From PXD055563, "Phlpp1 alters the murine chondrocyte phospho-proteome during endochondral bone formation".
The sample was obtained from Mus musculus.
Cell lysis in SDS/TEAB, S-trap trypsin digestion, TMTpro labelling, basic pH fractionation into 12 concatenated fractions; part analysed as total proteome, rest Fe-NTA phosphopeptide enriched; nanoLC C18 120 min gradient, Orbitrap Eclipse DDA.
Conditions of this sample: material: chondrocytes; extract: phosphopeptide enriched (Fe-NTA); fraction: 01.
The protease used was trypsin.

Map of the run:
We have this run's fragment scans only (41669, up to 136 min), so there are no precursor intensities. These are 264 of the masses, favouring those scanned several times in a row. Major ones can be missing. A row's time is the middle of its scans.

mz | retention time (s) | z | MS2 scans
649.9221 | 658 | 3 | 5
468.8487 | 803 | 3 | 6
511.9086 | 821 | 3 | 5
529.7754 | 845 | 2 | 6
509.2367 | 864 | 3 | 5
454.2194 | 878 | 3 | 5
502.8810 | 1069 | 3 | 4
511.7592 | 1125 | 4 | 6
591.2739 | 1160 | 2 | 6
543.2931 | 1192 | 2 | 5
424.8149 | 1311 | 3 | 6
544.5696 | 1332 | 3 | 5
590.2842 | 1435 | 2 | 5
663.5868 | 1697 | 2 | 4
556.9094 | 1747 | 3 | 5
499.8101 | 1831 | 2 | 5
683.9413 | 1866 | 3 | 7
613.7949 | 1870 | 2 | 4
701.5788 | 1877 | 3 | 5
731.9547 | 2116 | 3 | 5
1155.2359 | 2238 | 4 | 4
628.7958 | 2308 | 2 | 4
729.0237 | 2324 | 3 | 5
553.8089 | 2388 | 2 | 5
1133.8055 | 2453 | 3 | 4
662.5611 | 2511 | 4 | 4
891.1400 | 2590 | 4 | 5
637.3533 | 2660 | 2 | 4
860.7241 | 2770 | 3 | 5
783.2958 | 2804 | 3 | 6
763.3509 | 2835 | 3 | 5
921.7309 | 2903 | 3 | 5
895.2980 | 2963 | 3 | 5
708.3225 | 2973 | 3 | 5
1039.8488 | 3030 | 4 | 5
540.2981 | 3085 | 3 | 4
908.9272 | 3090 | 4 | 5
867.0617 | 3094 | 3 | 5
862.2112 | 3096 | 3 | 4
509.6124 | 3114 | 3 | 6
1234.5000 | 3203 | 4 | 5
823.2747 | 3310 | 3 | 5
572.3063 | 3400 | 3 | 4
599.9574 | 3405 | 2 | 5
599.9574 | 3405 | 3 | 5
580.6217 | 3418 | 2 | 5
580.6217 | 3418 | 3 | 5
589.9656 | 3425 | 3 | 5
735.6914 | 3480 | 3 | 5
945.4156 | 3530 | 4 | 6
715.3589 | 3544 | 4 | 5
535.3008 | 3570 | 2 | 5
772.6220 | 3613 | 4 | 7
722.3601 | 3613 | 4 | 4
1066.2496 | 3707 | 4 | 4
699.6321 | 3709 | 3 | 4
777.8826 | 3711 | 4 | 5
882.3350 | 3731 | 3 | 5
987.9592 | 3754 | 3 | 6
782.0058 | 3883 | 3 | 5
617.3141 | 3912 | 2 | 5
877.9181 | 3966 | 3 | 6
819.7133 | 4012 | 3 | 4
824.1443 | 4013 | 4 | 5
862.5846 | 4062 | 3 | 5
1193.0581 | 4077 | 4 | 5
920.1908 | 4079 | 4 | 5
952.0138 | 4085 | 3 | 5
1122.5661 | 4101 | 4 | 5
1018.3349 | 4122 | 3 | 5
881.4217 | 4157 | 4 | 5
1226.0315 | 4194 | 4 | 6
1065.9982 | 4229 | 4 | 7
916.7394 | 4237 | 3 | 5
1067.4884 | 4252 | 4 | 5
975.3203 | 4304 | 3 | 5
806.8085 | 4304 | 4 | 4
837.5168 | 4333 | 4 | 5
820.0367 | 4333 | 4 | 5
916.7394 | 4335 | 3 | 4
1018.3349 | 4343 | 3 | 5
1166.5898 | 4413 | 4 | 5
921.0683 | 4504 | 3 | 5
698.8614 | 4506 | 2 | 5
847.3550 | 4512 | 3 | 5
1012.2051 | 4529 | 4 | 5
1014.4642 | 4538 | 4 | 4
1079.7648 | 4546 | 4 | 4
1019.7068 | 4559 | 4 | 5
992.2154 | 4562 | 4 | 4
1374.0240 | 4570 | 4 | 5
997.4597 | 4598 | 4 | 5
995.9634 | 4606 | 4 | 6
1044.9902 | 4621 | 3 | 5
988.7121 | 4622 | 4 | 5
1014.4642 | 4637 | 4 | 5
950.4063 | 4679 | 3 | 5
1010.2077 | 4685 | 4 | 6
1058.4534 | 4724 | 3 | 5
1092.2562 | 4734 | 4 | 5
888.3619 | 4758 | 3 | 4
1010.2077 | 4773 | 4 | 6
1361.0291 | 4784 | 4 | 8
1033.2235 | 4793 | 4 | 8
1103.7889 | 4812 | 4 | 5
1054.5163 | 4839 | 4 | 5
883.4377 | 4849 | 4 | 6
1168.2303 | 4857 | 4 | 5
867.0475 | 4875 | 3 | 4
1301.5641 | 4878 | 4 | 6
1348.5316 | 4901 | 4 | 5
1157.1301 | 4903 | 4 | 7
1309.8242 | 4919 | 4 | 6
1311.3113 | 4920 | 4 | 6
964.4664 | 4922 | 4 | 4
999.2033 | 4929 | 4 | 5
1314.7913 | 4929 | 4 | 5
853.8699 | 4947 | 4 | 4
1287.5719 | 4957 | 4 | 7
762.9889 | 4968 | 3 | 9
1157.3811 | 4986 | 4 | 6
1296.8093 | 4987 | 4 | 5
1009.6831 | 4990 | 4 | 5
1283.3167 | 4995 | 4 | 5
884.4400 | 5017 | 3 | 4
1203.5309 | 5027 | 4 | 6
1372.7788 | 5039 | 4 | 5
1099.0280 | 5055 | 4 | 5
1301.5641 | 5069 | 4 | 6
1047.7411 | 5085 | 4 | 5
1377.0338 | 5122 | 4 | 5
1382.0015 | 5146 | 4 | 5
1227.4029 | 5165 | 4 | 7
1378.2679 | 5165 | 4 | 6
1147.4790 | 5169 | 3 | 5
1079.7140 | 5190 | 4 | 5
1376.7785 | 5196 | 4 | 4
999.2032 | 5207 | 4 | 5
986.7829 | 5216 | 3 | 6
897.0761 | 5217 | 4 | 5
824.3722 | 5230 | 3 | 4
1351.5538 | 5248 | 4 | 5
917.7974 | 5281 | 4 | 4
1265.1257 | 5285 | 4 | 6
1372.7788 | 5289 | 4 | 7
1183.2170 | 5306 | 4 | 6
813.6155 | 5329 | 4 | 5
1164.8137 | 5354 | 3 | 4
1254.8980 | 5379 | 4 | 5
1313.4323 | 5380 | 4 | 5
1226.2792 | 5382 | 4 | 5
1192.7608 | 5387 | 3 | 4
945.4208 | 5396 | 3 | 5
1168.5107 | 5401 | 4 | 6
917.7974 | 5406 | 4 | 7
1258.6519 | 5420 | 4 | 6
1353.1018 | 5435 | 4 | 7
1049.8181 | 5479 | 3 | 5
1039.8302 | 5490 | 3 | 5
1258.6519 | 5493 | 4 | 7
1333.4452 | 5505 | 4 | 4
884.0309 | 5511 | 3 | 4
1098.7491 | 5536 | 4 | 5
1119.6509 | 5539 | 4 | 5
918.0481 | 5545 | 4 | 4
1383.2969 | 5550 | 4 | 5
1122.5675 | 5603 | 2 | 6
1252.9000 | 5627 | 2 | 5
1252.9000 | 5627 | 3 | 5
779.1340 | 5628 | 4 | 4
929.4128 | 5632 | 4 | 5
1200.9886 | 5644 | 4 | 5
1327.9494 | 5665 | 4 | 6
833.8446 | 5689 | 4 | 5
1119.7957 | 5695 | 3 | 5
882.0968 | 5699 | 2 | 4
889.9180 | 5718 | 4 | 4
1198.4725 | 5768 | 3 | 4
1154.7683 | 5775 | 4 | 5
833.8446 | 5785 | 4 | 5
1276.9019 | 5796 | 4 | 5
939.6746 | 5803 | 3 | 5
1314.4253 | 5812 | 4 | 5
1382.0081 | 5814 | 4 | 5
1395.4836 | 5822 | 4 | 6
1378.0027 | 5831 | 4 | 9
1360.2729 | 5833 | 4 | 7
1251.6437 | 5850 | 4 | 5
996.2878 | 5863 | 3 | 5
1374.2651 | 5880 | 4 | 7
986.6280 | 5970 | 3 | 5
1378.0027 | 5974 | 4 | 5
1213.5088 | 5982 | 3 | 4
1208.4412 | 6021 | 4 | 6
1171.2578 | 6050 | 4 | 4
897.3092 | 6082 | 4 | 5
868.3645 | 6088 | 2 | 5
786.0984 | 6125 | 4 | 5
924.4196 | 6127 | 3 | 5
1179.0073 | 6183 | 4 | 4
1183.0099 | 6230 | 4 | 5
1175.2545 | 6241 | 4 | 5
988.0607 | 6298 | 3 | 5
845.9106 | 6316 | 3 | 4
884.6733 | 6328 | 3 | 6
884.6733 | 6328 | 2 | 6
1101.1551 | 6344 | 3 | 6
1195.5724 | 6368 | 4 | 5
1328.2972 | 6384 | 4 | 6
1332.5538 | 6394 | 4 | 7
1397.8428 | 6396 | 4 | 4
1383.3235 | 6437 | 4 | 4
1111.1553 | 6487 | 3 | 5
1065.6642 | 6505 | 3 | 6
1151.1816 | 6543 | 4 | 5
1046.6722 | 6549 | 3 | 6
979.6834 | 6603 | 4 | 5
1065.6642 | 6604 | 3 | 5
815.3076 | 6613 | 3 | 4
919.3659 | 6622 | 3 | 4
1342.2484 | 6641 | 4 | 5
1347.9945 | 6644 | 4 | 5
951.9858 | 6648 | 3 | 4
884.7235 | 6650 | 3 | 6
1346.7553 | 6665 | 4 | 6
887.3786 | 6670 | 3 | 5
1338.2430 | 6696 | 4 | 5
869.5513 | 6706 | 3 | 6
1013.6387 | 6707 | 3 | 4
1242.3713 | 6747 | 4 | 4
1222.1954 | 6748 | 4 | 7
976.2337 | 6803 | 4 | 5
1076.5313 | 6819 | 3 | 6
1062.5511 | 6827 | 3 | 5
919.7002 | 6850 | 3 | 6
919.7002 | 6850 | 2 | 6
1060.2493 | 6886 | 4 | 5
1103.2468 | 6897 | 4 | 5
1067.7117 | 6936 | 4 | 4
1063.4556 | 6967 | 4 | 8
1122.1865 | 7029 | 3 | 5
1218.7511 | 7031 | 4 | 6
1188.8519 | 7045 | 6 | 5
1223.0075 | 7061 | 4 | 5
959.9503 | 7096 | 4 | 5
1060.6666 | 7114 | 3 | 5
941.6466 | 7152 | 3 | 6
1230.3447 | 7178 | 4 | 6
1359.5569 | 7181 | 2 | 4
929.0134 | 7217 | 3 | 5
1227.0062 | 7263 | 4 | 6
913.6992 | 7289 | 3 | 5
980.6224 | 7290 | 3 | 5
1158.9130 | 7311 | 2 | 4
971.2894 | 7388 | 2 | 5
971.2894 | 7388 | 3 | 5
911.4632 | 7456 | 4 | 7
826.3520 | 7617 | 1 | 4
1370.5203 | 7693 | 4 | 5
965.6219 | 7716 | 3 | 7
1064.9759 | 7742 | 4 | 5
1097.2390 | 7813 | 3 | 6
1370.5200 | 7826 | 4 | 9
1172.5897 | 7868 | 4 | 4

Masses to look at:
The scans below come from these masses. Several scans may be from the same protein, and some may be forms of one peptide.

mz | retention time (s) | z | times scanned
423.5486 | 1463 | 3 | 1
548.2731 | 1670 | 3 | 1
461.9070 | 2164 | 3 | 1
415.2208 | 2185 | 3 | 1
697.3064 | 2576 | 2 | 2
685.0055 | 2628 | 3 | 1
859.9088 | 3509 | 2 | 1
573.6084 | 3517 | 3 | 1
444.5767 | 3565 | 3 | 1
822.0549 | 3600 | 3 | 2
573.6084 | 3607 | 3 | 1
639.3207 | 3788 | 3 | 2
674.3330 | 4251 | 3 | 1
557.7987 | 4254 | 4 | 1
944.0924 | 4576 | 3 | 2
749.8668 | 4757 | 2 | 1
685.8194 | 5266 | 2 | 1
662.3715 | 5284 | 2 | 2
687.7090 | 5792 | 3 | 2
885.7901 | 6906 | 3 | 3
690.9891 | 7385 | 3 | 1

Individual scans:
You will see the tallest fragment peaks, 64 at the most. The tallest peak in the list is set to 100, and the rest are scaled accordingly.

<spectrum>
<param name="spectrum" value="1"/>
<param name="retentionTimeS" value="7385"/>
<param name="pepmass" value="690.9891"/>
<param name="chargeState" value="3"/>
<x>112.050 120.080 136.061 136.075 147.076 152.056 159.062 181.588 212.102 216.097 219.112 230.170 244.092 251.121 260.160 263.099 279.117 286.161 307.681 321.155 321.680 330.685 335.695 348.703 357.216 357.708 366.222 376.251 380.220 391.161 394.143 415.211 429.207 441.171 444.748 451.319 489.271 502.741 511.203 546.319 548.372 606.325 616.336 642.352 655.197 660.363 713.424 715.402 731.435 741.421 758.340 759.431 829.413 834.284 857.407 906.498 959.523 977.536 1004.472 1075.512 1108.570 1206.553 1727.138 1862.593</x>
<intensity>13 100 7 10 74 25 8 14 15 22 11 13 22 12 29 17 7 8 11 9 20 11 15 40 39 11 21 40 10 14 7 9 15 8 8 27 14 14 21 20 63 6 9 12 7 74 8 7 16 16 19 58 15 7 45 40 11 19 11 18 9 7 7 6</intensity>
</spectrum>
First choice: (+304.21)-ATS(+79.97)NVFAMFDQSQIQ [75%] / (+304.21)-AT(+79.97)SNVFAMFDQSQIQ [25%]
The fragments leave the site open.
Assigned peaks, assuming the first: 147.08 is y1; 260.16 is y2; 376.25 is b1; 758.34 is b4; 857.41 is b5; 1004.47 is b6; 1075.51 is b7; 1206.55 is b8; 546.32 is b3-H3PO4; 660.36 is b4-H3PO4; 759.43 is b5-H3PO4; 906.50 is b6-H3PO4; 977.54 is b7-H3PO4; 1108.57 is b8-H3PO4; 829.41 is a5; 216.10 is int QS; 219.11 is int FA; 244.09 is int DQ; 251.12 is int MF-CO; 279.12 is int MF; 391.16 is int FDQ; 394.14 is int MFD; 120.08 is imm. F

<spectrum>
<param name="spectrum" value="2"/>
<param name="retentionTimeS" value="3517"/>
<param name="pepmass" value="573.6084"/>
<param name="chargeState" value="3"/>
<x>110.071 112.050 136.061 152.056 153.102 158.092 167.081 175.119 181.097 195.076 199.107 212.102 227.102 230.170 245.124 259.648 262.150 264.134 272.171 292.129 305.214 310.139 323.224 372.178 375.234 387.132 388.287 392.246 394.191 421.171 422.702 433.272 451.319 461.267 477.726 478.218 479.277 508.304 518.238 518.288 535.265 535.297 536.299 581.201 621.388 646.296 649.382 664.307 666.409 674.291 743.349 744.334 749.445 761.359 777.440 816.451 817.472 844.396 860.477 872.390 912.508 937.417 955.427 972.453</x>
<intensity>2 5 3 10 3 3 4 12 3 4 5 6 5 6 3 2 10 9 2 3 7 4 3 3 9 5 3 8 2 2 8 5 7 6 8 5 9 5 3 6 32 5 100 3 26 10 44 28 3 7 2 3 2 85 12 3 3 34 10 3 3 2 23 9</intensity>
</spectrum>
First choice: (+304.21)-SSGLQT(+79.97)PEC(+57.02)LSR [99%]
Assigned peaks: 175.12 is y1; 262.15 is y2; 375.23 is y3; 535.27 is y4; 664.31 is y5; 761.36 is y6; 392.25 is b1; 479.28 is b2; 536.30 is b3; 649.38 is b4; 777.44 is b5; 158.09 is y1-NH3; 245.12 is y2-NH3; 518.24 is y4-NH3; 646.30 is y5-H2O; 743.35 is y6-H2O; 744.33 is y6-NH3; 372.18 is y6-H2O++; 844.40 is y7-H3PO4; 422.70 is y7-H3PO4++; 972.45 is y8-H3PO4; 461.27 is b2-H2O; 518.29 is b3-H2O; 860.48 is b6-H3PO4; 508.30 is a3; 621.39 is a4; 749.45 is a5; 199.11 is int PE-CO; 227.10 is int PE; 387.13 is int PEC(+57.02); 305.21 is intact tag

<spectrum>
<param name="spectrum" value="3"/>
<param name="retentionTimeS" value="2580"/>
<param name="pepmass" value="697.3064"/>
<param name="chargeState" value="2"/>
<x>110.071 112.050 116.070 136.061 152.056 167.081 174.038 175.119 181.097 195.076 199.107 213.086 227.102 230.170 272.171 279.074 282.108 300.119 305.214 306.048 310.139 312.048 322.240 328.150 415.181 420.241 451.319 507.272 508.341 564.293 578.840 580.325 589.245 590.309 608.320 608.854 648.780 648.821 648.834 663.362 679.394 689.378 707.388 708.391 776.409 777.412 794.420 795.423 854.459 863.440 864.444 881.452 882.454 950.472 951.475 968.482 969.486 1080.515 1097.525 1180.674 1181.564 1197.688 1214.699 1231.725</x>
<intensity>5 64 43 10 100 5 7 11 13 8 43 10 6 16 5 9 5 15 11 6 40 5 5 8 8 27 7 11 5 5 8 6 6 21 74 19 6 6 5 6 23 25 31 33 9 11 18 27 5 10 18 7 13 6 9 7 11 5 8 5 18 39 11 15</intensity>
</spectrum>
First choice: (+304.21)-DSTVSSSET(+79.97)P [99%]
Assigned peaks: 116.07 is y1; 420.24 is b1; 507.27 is b2; 608.32 is b3; 707.39 is b4; 794.42 is b5; 881.45 is b6; 968.48 is b7; 1097.53 is b8; 199.11 is y2-H3PO4; 279.07 is y2-H2O; 328.15 is y3-H3PO4; 415.18 is y4-H3PO4; 589.25 is y6-H3PO4; 590.31 is b3-H2O; 689.38 is b4-H2O; 776.41 is b5-H2O; 863.44 is b6-H2O; 950.47 is b7-H2O; 580.33 is a3; 679.39 is a4; 305.21 is intact tag

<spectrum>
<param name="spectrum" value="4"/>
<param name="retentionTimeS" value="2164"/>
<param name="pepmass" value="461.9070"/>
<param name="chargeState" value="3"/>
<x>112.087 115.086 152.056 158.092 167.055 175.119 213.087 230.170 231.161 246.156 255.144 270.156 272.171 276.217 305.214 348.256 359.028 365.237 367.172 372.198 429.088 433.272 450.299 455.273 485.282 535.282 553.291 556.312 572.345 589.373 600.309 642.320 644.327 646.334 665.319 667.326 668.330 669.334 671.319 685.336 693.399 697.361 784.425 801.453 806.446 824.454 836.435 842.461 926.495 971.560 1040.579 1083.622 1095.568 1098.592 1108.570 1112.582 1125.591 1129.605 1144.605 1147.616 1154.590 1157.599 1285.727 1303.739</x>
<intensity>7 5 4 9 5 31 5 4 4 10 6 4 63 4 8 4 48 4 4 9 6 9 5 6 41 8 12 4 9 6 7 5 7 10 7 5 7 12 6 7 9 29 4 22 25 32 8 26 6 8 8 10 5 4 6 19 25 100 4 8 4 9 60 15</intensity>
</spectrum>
First choice: (+304.21)-QRPDLGS(+79.97)AR [99%]
Assigned peaks: 175.12 is y1; 246.16 is y2; 433.27 is b1; 589.37 is b2; 801.45 is b4; 971.56 is b6; 158.09 is y1-NH3; 372.20 is y4-H3PO4; 485.28 is y5-H3PO4; 600.31 is y6-H3PO4; 697.36 is y7-H3PO4; 572.35 is b2-NH3; 784.43 is b4-NH3; 1040.58 is b7-H3PO4; 556.31 is b8-H3PO4++; 112.09 is imm. R-NH3; 305.21 is intact tag

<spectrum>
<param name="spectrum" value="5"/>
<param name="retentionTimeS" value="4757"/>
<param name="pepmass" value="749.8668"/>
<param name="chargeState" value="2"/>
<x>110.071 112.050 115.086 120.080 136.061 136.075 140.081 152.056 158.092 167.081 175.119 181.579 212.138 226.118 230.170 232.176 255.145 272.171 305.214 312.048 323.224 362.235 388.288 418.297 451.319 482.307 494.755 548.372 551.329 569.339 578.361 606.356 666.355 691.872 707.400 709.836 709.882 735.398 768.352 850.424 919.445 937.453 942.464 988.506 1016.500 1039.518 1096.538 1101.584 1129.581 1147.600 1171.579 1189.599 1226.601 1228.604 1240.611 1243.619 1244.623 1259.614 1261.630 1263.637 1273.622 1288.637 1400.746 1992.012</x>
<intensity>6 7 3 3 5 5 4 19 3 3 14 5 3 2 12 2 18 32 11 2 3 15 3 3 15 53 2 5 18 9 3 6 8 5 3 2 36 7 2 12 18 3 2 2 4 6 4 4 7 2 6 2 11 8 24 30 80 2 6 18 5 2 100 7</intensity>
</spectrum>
First choice: (+304.21)-GPFEDS(+79.97)PLPR [99%]
Assigned peaks: 175.12 is y1; 272.17 is y2; 482.31 is y4; 362.24 is b1; 606.36 is b3; 735.40 is b4; 850.42 is b5; 158.09 is y1-NH3; 255.15 is y2-NH3; 551.33 is y5-H3PO4; 666.36 is y6-H3PO4; 942.46 is y8-H3PO4; 1039.52 is y9-H3PO4; 919.45 is b6-H3PO4; 1016.50 is b7-H3PO4; 1129.58 is b8-H3PO4; 578.36 is a3; 707.40 is a4; 120.08 is imm. F; 305.21 is intact tag

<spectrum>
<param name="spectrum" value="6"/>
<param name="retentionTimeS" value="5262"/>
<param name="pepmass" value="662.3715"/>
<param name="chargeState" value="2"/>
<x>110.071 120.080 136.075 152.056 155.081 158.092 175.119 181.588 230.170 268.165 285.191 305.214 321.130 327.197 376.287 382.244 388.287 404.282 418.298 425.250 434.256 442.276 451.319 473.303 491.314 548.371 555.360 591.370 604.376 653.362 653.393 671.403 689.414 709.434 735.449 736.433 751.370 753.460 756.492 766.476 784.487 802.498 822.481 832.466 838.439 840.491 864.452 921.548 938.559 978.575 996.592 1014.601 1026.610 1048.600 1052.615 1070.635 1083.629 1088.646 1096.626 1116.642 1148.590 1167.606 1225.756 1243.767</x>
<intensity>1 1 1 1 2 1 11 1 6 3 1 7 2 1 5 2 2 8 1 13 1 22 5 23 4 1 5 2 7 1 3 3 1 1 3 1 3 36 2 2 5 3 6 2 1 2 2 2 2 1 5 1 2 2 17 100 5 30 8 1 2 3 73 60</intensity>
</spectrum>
First choice: (+304.21)-VS(+79.97)PTLPGLR [99%]
Assigned peaks: 175.12 is y1; 442.28 is y4; 555.36 is y5; 753.46 is y7; 404.28 is b1; 158.09 is y1-NH3; 425.25 is y4-NH3; 735.45 is y7-H2O; 736.43 is y7-NH3; 822.48 is y8-H3PO4; 473.30 is b2-H3PO4; 671.40 is b4-H3PO4; 751.37 is b4-H2O; 784.49 is b5-H3PO4; 864.45 is b5-H2O; 938.56 is b7-H3PO4; 376.29 is a1; 653.36 is precursor-H2O++; 268.17 is int LPG; 305.21 is intact tag

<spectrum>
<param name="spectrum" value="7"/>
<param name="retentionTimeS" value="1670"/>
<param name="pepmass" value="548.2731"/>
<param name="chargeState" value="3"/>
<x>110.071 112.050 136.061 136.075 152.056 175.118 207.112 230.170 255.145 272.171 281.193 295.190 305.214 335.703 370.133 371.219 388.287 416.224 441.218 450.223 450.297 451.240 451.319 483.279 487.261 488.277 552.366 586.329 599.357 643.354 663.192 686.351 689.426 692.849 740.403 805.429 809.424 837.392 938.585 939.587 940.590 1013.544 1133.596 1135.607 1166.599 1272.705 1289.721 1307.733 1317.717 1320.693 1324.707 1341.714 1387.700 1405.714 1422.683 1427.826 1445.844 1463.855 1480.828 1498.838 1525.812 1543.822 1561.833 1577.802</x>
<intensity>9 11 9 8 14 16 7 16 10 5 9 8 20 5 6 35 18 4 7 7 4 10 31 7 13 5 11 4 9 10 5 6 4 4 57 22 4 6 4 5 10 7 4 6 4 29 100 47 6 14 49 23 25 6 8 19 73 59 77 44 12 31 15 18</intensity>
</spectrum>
First choice: (+304.21)-QRM(+15.99)S(+79.97)PGVAGSPR [90%]
Assigned peaks: 175.12 is y1; 272.17 is y2; 416.22 is y4; 487.26 is y5; 586.33 is y6; 643.35 is y7; 740.40 is y8; 295.19 is b2++; 255.15 is y2-NH3; 809.42 is y9-H3PO4; 805.43 is b4-H3PO4; 305.21 is intact tag

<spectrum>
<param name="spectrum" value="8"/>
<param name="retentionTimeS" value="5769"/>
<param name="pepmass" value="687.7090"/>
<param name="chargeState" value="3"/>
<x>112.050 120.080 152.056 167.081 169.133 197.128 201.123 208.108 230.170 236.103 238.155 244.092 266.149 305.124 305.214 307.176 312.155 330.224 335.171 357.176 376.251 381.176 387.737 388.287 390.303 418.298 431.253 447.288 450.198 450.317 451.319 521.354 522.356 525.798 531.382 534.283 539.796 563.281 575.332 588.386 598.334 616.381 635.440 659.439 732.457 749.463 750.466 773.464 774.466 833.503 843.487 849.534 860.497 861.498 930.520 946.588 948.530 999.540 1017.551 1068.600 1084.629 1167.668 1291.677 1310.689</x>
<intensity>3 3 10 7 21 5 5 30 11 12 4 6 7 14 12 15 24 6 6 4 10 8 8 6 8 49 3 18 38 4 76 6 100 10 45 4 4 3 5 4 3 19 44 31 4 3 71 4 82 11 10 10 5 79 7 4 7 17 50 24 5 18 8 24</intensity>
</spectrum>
First choice: (+304.21)-LLQDSSS(+79.97)PVDLAK(+304.21) [98%]
Assigned peaks: 451.32 is y1; 522.36 is y2; 635.44 is y3; 750.47 is y4; 849.53 is y5; 946.59 is y6; 418.30 is b1; 531.38 is b2; 659.44 is b3; 774.47 is b4; 861.50 is b5; 948.53 is b6; 732.46 is y4-H2O; 843.49 is b5-H2O; 930.52 is b6-H2O; 1017.55 is b7-H3PO4; 390.30 is a1; 833.50 is a5; 169.13 is int PV-CO; 197.13 is int PV; 244.09 is int QD; 312.16 is int PVD; 357.18 is int LQD; 305.21 is intact tag

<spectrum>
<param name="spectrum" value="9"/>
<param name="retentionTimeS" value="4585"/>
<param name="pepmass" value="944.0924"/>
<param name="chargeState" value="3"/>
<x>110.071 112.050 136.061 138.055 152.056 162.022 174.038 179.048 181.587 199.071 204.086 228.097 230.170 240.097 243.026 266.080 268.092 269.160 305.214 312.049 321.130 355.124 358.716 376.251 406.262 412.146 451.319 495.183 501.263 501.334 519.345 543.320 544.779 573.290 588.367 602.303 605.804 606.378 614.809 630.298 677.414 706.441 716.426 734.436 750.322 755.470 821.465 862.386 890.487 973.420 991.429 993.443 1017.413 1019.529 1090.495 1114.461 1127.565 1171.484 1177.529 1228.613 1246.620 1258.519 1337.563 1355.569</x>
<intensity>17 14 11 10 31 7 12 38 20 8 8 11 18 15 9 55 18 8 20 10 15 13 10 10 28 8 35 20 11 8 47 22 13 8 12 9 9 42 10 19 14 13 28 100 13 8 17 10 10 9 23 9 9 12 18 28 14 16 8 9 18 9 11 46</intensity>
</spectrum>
First choice: (+304.21)-TLSQSS(+79.97)ESGTLPSGPPGHTMEVSC(+57.02) [75%] / (+304.21)-TLSQSSES(+79.97)GTLPSGPPGHTMEVSC(+57.02) [20%]
The fragments leave the site open.
Assigned peaks, assuming the first: 179.05 is y1; 266.08 is y2; 1017.41 is y9; 1114.46 is y10; 1171.48 is y11; 1258.52 is y12; 1355.57 is y13; 406.26 is b1; 519.35 is b2; 606.38 is b3; 734.44 is b4; 821.47 is b5; 1337.56 is y13-H2O; 501.33 is b2-H2O; 588.37 is b3-H2O; 716.43 is b4-H2O; 890.49 is b6-H3PO4; 1019.53 is b7-H3PO4; 706.44 is a4; 110.07 is imm. H; 305.21 is intact tag

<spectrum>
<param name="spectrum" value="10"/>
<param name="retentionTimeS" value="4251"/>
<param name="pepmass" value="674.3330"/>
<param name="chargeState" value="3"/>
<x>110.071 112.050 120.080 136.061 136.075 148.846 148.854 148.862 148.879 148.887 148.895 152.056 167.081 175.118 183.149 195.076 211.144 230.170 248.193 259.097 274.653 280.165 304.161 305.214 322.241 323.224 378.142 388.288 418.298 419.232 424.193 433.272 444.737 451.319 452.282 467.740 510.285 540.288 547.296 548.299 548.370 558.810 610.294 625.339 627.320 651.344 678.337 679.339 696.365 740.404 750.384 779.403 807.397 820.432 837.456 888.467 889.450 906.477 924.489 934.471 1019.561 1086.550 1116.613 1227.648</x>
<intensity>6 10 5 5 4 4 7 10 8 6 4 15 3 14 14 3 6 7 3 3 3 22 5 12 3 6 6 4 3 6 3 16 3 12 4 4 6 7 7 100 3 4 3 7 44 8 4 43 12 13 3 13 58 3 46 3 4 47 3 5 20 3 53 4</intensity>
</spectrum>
First choice: (+304.21)-QDMQPLS(+79.97)PISVHER [99%]
Assigned peaks: 175.12 is y1; 304.16 is y2; 540.29 is y4; 627.32 is y5; 740.40 is y6; 837.46 is y7; 419.23 is y7++; 433.27 is b1; 548.30 is b2; 679.34 is b3; 807.40 is b4; 424.19 is y3-NH3; 610.29 is y5-NH3; 820.43 is y7-NH3; 906.48 is y8-H3PO4; 1019.56 is y9-H3PO4; 510.29 is y9-H3PO4++; 1116.61 is y10-H3PO4; 558.81 is y10-H3PO4++; 1086.55 is b7-H3PO4; 651.34 is a3; 779.40 is a4; 183.15 is int PL-CO; 211.14 is int PL; 378.14 is int PLS(+79.97); 110.07 is imm. H; 305.21 is intact tag

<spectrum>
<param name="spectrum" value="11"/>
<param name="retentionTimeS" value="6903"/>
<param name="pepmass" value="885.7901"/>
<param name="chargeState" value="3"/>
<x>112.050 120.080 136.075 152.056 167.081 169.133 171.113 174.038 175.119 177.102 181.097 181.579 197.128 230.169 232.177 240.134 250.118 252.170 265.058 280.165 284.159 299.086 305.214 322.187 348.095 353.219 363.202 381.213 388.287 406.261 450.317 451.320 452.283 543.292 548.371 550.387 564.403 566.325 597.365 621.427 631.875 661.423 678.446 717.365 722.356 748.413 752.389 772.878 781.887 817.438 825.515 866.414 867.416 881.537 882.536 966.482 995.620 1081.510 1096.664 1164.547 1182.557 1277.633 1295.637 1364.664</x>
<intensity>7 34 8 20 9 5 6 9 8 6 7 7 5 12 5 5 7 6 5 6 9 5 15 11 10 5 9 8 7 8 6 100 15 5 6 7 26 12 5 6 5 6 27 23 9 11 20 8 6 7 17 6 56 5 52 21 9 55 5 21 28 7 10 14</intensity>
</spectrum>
First choice: (+304.21)-FNGEDVDTIS(+79.97)PTLGFNIK(+304.21) [99%]
Assigned peaks: 451.32 is y1; 564.40 is y2; 678.45 is y3; 825.52 is y4; 882.54 is y5; 995.62 is y6; 1096.66 is y7; 597.37 is y8++; 452.28 is b1; 566.33 is b2; 752.39 is b4; 867.42 is b5; 966.48 is b6; 1081.51 is b7; 1182.56 is b8; 1295.64 is b9; 661.42 is y3-NH3; 631.88 is y9-H3PO4++; 1164.55 is b8-H2O; 1277.63 is b9-H2O; 1364.66 is b10-H3PO4; 171.11 is int LG; 265.06 is int S(+79.97)P; 120.08 is imm. F; 305.21 is intact tag

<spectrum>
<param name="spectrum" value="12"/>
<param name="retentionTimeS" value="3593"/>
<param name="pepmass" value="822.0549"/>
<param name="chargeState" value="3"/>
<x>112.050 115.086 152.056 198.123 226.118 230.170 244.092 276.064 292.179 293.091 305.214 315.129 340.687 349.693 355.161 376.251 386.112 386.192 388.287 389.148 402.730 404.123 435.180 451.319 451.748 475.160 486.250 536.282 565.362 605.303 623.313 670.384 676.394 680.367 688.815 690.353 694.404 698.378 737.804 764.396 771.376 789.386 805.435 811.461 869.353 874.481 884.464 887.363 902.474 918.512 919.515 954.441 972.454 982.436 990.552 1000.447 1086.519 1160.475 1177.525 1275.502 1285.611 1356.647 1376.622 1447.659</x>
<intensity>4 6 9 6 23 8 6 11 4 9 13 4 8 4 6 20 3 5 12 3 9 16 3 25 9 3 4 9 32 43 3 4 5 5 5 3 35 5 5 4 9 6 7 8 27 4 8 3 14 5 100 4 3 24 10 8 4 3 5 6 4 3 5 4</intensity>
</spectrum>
First choice: (+304.21)-AC(+57.02)S(+79.97)PSLC(+57.02)DQAAPQENK(+304.21) [98%]
Assigned peaks: 451.32 is y1; 565.36 is y2; 694.40 is y3; 919.52 is y5; 990.55 is y6; 376.25 is b1; 536.28 is b2; 887.36 is b5; 1000.45 is b6; 1160.48 is b7; 1275.50 is b8; 676.39 is y3-H2O; 805.44 is y4-NH3; 402.73 is y4-H2O++; 451.75 is y5-NH3++; 605.30 is b3-H3PO4; 869.35 is b5-H2O; 902.47 is b6-H3PO4; 982.44 is b6-H2O; 1177.53 is b8-H3PO4; 1376.62 is b10-H3PO4; 1447.66 is b11-H3PO4; 972.45 is a6; 198.12 is int PQ-CO; 226.12 is int PQ; 244.09 is int DQ; 276.06 is int C(+57.02)D; 315.13 is int DQA; 355.16 is int PQE; 389.15 is int LC(+57.02)D; 404.12 is int C(+57.02)DQ; 475.16 is int C(+57.02)DQA; 305.21 is intact tag

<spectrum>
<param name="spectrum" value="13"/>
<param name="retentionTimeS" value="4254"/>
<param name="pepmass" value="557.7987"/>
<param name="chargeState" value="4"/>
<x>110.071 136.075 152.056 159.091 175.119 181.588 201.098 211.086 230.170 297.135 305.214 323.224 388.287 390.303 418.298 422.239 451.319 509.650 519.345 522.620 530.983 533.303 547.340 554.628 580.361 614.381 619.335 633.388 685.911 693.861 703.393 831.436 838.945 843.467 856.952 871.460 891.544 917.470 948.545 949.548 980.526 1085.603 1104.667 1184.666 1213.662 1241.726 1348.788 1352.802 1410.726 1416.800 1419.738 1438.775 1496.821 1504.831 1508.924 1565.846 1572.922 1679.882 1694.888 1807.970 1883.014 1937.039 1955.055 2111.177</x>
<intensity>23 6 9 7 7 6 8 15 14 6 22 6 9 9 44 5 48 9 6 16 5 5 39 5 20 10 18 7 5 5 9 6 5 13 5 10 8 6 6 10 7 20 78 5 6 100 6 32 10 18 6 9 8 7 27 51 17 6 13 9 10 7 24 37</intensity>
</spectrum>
First choice: (+304.21)-LESS(+79.97)WHGRPTLEK(+304.21) [75%] / (+304.21)-LES(+79.97)SWHGRPTLEK(+304.21) [25%]
The fragments leave the site open.
Assigned peaks, assuming the first: 451.32 is y1; 580.36 is y2; 891.54 is y5; 1104.67 is y7; 1241.73 is y8; 418.30 is b1; 547.34 is b2; 1496.82 is y10-H3PO4; 856.95 is y12-H3PO4++; 703.39 is b4-H3PO4; 1679.88 is b12-H3PO4; 390.30 is a1; 519.35 is a2; 533.30 is precursor-H3PO4++++; 110.07 is imm. H; 159.09 is imm. W; 305.21 is intact tag

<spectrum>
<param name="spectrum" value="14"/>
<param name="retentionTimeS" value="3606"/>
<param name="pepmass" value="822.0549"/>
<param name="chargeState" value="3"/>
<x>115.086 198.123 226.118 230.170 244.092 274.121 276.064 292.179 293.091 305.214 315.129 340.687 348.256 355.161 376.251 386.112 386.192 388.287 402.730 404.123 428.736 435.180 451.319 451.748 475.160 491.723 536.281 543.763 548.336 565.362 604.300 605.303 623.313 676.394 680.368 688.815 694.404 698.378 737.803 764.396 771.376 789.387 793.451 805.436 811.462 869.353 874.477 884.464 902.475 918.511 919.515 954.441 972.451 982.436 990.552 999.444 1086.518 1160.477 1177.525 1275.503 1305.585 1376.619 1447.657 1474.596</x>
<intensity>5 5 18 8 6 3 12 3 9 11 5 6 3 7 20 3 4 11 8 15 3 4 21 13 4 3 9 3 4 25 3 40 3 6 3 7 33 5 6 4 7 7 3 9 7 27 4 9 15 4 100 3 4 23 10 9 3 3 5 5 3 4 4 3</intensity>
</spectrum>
The same precursor as scan 12 and at about the same time. Shared peaks include that scan's b2, b7, b8, y1, y2, y3, y5 and y6.
First choice: (+304.21)-AC(+57.02)S(+79.97)PSLC(+57.02)DQAAPQENK(+304.21) [95%]
Assigned peaks: 451.32 is y1; 565.36 is y2; 694.40 is y3; 919.52 is y5; 990.55 is y6; 376.25 is b1; 536.28 is b2; 1160.48 is b7; 1275.50 is b8; 1474.60 is b10; 548.34 is y2-NH3; 676.39 is y3-H2O; 805.44 is y4-NH3; 402.73 is y4-H2O++; 451.75 is y5-NH3++; 605.30 is b3-H3PO4; 869.35 is b5-H2O; 902.48 is b6-H3PO4; 982.44 is b6-H2O; 1177.53 is b8-H3PO4; 1305.59 is b9-H3PO4; 1376.62 is b10-H3PO4; 1447.66 is b11-H3PO4; 348.26 is a1; 198.12 is int PQ-CO; 226.12 is int PQ; 244.09 is int DQ; 274.12 is int LC(+57.02); 276.06 is int C(+57.02)D; 315.13 is int DQA; 355.16 is int PQE; 404.12 is int C(+57.02)DQ; 475.16 is int C(+57.02)DQA; 305.21 is intact tag

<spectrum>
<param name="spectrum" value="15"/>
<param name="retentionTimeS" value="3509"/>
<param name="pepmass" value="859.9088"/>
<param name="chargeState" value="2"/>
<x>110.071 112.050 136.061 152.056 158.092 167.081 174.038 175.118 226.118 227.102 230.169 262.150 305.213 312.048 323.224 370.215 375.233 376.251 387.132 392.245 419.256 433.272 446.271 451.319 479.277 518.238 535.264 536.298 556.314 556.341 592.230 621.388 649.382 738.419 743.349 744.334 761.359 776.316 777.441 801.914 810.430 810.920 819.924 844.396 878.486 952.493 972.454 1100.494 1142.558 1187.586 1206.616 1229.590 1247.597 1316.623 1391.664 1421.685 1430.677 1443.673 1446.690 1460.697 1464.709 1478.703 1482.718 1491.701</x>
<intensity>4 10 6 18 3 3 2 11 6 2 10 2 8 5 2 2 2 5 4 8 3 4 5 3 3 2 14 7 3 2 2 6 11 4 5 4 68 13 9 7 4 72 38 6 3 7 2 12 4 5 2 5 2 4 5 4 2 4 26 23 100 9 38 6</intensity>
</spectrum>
The same neutral mass as scan 2, at another charge and at about the same time. Recurring here: that scan's b3, b4, b5, y1, y2, y3, y4 and y6.
First choice: (+304.21)-SSGLQT(+79.97)PEC(+57.02)LSR [99%]
Assigned peaks: 175.12 is y1; 262.15 is y2; 375.23 is y3; 535.26 is y4; 761.36 is y6; 392.25 is b1; 479.28 is b2; 536.30 is b3; 649.38 is b4; 777.44 is b5; 158.09 is y1-NH3; 518.24 is y4-NH3; 743.35 is y6-H2O; 744.33 is y6-NH3; 844.40 is y7-H3PO4; 972.45 is y8-H3PO4; 1142.56 is y10-H3PO4; 1229.59 is y11-H3PO4; 621.39 is a4; 810.92 is precursor-H3PO4++; 387.13 is int PEC(+57.02); 305.21 is intact tag

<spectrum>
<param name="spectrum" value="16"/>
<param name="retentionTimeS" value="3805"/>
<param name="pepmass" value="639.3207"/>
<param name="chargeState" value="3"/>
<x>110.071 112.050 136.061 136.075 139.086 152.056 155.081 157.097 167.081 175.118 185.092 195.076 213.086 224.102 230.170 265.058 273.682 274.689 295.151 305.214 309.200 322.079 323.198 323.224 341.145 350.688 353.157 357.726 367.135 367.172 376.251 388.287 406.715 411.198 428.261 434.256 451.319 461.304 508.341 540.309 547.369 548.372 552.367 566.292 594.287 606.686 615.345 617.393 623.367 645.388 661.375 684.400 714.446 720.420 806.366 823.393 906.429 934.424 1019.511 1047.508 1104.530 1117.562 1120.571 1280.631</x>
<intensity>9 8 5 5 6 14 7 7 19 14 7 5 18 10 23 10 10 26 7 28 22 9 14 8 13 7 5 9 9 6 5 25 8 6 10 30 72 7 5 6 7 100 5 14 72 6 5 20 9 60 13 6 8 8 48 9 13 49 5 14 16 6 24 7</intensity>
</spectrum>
First choice: (+304.21)-EC(+57.02)PDQLGPS(+79.97)PK(+304.21) [99%]
Assigned peaks: 451.32 is y1; 548.37 is y2; 274.69 is y2++; 406.72 is y4++; 434.26 is b1; 594.29 is b2; 806.37 is b4; 934.42 is b5; 1047.51 is b6; 1104.53 is b7; 617.39 is y3-H3PO4; 309.20 is y3-H3PO4++; 714.45 is y4-H3PO4; 357.73 is y4-H3PO4++; 566.29 is a2; 906.43 is a5; 1019.51 is a6; 155.08 is int GP; 185.09 is int PD-CO; 213.09 is int PD; 265.06 is int PS(+79.97); 322.08 is int GPS(+79.97); 341.15 is int PDQ; 305.21 is intact tag

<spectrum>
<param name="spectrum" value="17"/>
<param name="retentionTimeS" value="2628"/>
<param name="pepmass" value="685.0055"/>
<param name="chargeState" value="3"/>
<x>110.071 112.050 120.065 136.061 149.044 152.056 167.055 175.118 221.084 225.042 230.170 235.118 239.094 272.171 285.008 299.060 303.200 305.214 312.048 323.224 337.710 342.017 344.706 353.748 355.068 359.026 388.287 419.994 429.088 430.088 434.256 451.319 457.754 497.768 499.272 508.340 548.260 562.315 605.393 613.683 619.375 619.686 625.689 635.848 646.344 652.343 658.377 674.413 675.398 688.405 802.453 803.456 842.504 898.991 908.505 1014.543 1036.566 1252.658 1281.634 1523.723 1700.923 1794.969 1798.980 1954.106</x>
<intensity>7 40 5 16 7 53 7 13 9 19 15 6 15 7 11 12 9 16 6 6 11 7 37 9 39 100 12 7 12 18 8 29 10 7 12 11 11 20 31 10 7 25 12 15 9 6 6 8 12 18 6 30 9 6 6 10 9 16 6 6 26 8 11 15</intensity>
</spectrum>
First choice: (+304.21)-RSAS(+79.97)PET(+79.97)PASPGK(+304.21) [65%] / (+304.21)-RSAS(+79.97)PETPAS(+79.97)PGK(+304.21) [30%]
The fragments leave the site open.
Assigned peaks, assuming the first: 451.32 is y1; 508.34 is y2; 605.39 is y3; 303.20 is y3++; 674.41 is y4-H2O; 675.40 is y4-NH3; 337.71 is y4-H2O++; 842.50 is y6-H2O; 688.41 is b4-H3PO4; 344.71 is b4-H3PO4++; 457.75 is b6-H3PO4++; 548.26 is b7-H3PO4++; 652.34 is precursor-H3PO4+++; 305.21 is intact tag

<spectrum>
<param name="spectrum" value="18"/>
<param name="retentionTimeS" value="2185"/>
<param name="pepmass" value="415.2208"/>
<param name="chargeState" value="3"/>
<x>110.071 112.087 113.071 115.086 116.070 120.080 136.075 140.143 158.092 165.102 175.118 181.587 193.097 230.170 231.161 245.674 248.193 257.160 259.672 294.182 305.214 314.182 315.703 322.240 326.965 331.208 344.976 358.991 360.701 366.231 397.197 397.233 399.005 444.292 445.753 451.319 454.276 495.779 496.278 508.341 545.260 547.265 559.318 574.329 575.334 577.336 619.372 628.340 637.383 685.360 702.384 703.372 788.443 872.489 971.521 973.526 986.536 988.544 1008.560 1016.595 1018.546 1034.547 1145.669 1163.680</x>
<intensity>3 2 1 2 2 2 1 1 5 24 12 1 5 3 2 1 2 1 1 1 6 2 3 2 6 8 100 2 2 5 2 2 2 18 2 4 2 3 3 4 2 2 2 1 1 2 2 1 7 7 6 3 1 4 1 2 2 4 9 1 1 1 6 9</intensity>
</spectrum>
First choice: (+304.21)-RGS(+79.97)DIGVR [99%]
Assigned peaks: 175.12 is y1; 331.21 is y3; 444.29 is y4; 559.32 is y5; 231.16 is b1++; 259.67 is b2++; 158.09 is y1-NH3; 257.16 is y2-NH3; 314.18 is y3-NH3; 628.34 is y6-H3PO4; 685.36 is y7-H3PO4; 294.18 is b3-H3PO4++; 702.38 is b4-H3PO4; 872.49 is b6-H3PO4; 112.09 is imm. R-NH3; 305.21 is intact tag

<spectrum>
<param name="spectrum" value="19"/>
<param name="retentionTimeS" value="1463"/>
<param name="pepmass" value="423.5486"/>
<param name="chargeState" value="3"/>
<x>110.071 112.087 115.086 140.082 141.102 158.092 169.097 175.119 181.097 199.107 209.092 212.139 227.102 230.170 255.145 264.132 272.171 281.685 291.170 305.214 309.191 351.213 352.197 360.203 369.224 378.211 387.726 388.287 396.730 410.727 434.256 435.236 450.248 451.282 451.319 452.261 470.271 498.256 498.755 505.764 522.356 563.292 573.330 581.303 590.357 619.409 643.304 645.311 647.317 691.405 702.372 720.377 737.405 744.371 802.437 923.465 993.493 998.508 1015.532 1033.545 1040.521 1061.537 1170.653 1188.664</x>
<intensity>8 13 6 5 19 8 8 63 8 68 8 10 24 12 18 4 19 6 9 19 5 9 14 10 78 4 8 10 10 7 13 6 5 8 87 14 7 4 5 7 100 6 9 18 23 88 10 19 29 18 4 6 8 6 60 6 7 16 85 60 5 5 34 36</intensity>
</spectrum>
First choice: (+304.21)-ERET(+79.97)PPR [99%]
Assigned peaks: 175.12 is y1; 272.17 is y2; 369.22 is y3; 434.26 is b1; 590.36 is b2; 360.20 is b3++; 158.09 is y1-NH3; 255.15 is y2-NH3; 351.21 is y3-H2O; 352.20 is y3-NH3; 452.26 is y4-H3PO4; 581.30 is y5-H3PO4; 737.41 is y6-H3PO4; 573.33 is b2-NH3; 702.37 is b3-NH3; 802.44 is b4-H3PO4; 450.25 is b5-H3PO4++; 691.41 is a3; 112.09 is imm. R-NH3; 305.21 is intact tag

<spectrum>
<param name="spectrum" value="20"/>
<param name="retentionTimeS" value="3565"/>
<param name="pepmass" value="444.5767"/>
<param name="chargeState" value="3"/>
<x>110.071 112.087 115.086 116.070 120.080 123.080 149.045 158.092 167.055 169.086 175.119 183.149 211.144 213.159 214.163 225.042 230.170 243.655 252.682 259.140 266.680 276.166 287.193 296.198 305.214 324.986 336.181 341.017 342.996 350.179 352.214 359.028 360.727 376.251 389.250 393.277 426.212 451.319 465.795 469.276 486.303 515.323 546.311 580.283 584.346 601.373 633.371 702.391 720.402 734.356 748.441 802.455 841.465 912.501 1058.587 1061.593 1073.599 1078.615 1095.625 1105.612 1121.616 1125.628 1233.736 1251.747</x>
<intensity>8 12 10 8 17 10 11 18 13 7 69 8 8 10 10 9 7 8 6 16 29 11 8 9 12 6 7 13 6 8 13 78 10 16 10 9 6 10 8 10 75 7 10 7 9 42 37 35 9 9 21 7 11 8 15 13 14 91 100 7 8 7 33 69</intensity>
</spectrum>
First choice: (+304.21)-ARS(+79.97)FPLTR [99%]
Assigned peaks: 175.12 is y1; 276.17 is y2; 389.25 is y3; 486.30 is y4; 243.66 is y4++; 633.37 is y5; 376.25 is b1; 266.68 is b2++; 350.18 is b3++; 158.09 is y1-NH3; 259.14 is y2-NH3; 469.28 is y4-NH3; 702.39 is y6-H3PO4; 515.32 is b2-NH3; 601.37 is b3-H3PO4; 748.44 is b4-H3PO4; 112.09 is imm. R-NH3; 120.08 is imm. F; 305.21 is intact tag

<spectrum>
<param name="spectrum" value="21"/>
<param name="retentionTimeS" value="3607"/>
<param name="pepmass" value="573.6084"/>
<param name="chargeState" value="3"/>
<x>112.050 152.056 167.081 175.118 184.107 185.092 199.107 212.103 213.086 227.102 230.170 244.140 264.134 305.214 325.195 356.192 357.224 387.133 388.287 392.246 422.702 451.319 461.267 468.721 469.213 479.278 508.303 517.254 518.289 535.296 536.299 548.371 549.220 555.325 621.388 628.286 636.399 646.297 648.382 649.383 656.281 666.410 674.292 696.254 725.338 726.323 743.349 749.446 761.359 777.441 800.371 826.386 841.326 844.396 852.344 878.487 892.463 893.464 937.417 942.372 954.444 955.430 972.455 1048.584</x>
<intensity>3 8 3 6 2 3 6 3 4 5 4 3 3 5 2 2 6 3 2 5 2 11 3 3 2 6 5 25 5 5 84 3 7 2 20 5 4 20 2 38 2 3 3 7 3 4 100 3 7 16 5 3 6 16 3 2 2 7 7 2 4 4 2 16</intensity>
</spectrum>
The same precursor as scan 2. A modification may sit on another residue here, which would move the fragments between the two sites. Shared peaks include that scan's b1, b2, b3, b4, b5 and y1.
First choice: (+304.21)-SSGLQTPEC(+57.02)LS(+79.97)R [99%]
Assigned peaks: 175.12 is y1; 841.33 is y6; 942.37 is y7; 392.25 is b1; 479.28 is b2; 536.30 is b3; 649.38 is b4; 777.44 is b5; 878.49 is b6; 244.14 is y2-H3PO4; 357.22 is y3-H3PO4; 517.25 is y4-H3PO4; 646.30 is y5-H3PO4; 743.35 is y6-H3PO4; 844.40 is y7-H3PO4; 422.70 is y7-H3PO4++; 972.46 is y8-H3PO4; 461.27 is b2-H2O; 518.29 is b3-H2O; 508.30 is a3; 621.39 is a4; 749.45 is a5; 199.11 is int TP; 227.10 is int PE; 387.13 is int PEC(+57.02); 305.21 is intact tag

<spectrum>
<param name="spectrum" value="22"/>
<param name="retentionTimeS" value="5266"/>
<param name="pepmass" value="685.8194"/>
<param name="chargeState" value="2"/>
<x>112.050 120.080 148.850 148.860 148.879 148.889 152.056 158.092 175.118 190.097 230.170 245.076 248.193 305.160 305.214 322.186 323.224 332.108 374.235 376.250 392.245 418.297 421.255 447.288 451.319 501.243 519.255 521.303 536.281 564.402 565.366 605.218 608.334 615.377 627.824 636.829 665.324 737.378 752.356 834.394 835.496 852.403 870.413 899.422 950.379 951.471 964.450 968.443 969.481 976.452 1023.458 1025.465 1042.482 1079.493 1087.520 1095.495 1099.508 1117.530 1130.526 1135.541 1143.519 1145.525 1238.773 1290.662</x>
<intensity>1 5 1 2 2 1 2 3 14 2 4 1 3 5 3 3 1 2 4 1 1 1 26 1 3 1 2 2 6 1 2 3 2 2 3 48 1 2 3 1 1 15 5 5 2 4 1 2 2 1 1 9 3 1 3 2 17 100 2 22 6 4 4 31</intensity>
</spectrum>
First choice: (+304.21)-S(+79.97)FSEDVFR [99%]
Assigned peaks: 175.12 is y1; 322.19 is y2; 421.26 is y3; 536.28 is y4; 665.32 is y5; 752.36 is y6; 899.42 is y7; 950.38 is b5; 158.09 is y1-NH3; 305.16 is y2-NH3; 519.26 is y4-NH3; 521.30 is b2-H3PO4; 608.33 is b3-H3PO4; 737.38 is b4-H3PO4; 852.40 is b5-H3PO4; 951.47 is b6-H3PO4; 636.83 is precursor-H3PO4++; 332.11 is int SED; 120.08 is imm. F; 305.21 is intact tag

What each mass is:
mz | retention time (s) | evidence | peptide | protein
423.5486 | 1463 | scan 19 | (+304.21)-ERET(+79.97)PPR | Sfpq
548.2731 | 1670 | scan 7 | (+304.21)-QRM(+15.99)S(+79.97)PGVAGSPR | Ncoa2
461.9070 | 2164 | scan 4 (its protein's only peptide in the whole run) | (+304.21)-QRPDLGS(+79.97)AR | Mcm4 (rests on one peptide)
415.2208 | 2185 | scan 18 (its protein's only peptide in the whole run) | (+304.21)-RGS(+79.97)DIGVR | Sh3bp5l (rests on one peptide)
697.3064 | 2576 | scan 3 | (+304.21)-DSTVSSSET(+79.97)P | Fadd
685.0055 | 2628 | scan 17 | (+304.21)-RSAS(+79.97)PET(+79.97)PASPGK(+304.21) (site uncertain) | Il16
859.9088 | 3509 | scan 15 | (+304.21)-SSGLQT(+79.97)PEC(+57.02)LSR | Foxk1
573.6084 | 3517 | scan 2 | (+304.21)-SSGLQT(+79.97)PEC(+57.02)LSR | Foxk1
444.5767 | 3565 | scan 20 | (+304.21)-ARS(+79.97)FPLTR | Il16
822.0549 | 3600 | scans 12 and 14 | (+304.21)-AC(+57.02)S(+79.97)PSLC(+57.02)DQAAPQENK(+304.21) | Akap11
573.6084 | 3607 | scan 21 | (+304.21)-SSGLQTPEC(+57.02)LS(+79.97)R | Foxk1
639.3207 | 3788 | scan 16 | (+304.21)-EC(+57.02)PDQLGPS(+79.97)PK(+304.21) | Ncoa2
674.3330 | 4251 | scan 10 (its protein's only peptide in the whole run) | (+304.21)-QDMQPLS(+79.97)PISVHER | Rbl1 (rests on one peptide)
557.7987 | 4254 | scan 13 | (+304.21)-LESS(+79.97)WHGRPTLEK(+304.21) (site uncertain) | Il16
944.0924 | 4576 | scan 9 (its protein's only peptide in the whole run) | (+304.21)-TLSQSS(+79.97)ESGTLPSGPPGHTMEVSC(+57.02) (site uncertain) | Ndrg2 (rests on one peptide)
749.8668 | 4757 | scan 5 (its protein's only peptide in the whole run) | (+304.21)-GPFEDS(+79.97)PLPR | Entrep3 (rests on one peptide)
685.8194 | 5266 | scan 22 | (+304.21)-S(+79.97)FSEDVFR | Akap11
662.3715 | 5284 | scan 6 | (+304.21)-VS(+79.97)PTLPGLR | Akap11
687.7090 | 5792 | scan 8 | (+304.21)-LLQDSSS(+79.97)PVDLAK(+304.21) | Ncoa2
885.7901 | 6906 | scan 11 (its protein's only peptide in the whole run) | (+304.21)-FNGEDVDTIS(+79.97)PTLGFNIK(+304.21) | Arl2 (rests on one peptide)
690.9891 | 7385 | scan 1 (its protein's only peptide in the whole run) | (+304.21)-ATS(+79.97)NVFAMFDQSQIQ (site uncertain) | Myl12b (or a close relative) (rests on one peptide)

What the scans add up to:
- Scans 6, 12, 14 and 22: 3 peptides of A kinase anchor protein 11 (Akap11, E9Q777). These scans cover residues 21-28, 132-140 and 908-923 of its 1894 residues.
- Scans 7, 8 and 16: 3 peptides of Nuclear receptor coactivator 2 (Ncoa2, Q61026). These scans cover residues 21-31, 490-501 and 693-705 of its 1462 residues.
- Scans 13, 17 and 20: 3 peptides of Pro-interleukin-16 (Il16, O54824). These scans cover residues 475-487, 677-689 and 957-964 of its 1322 residues.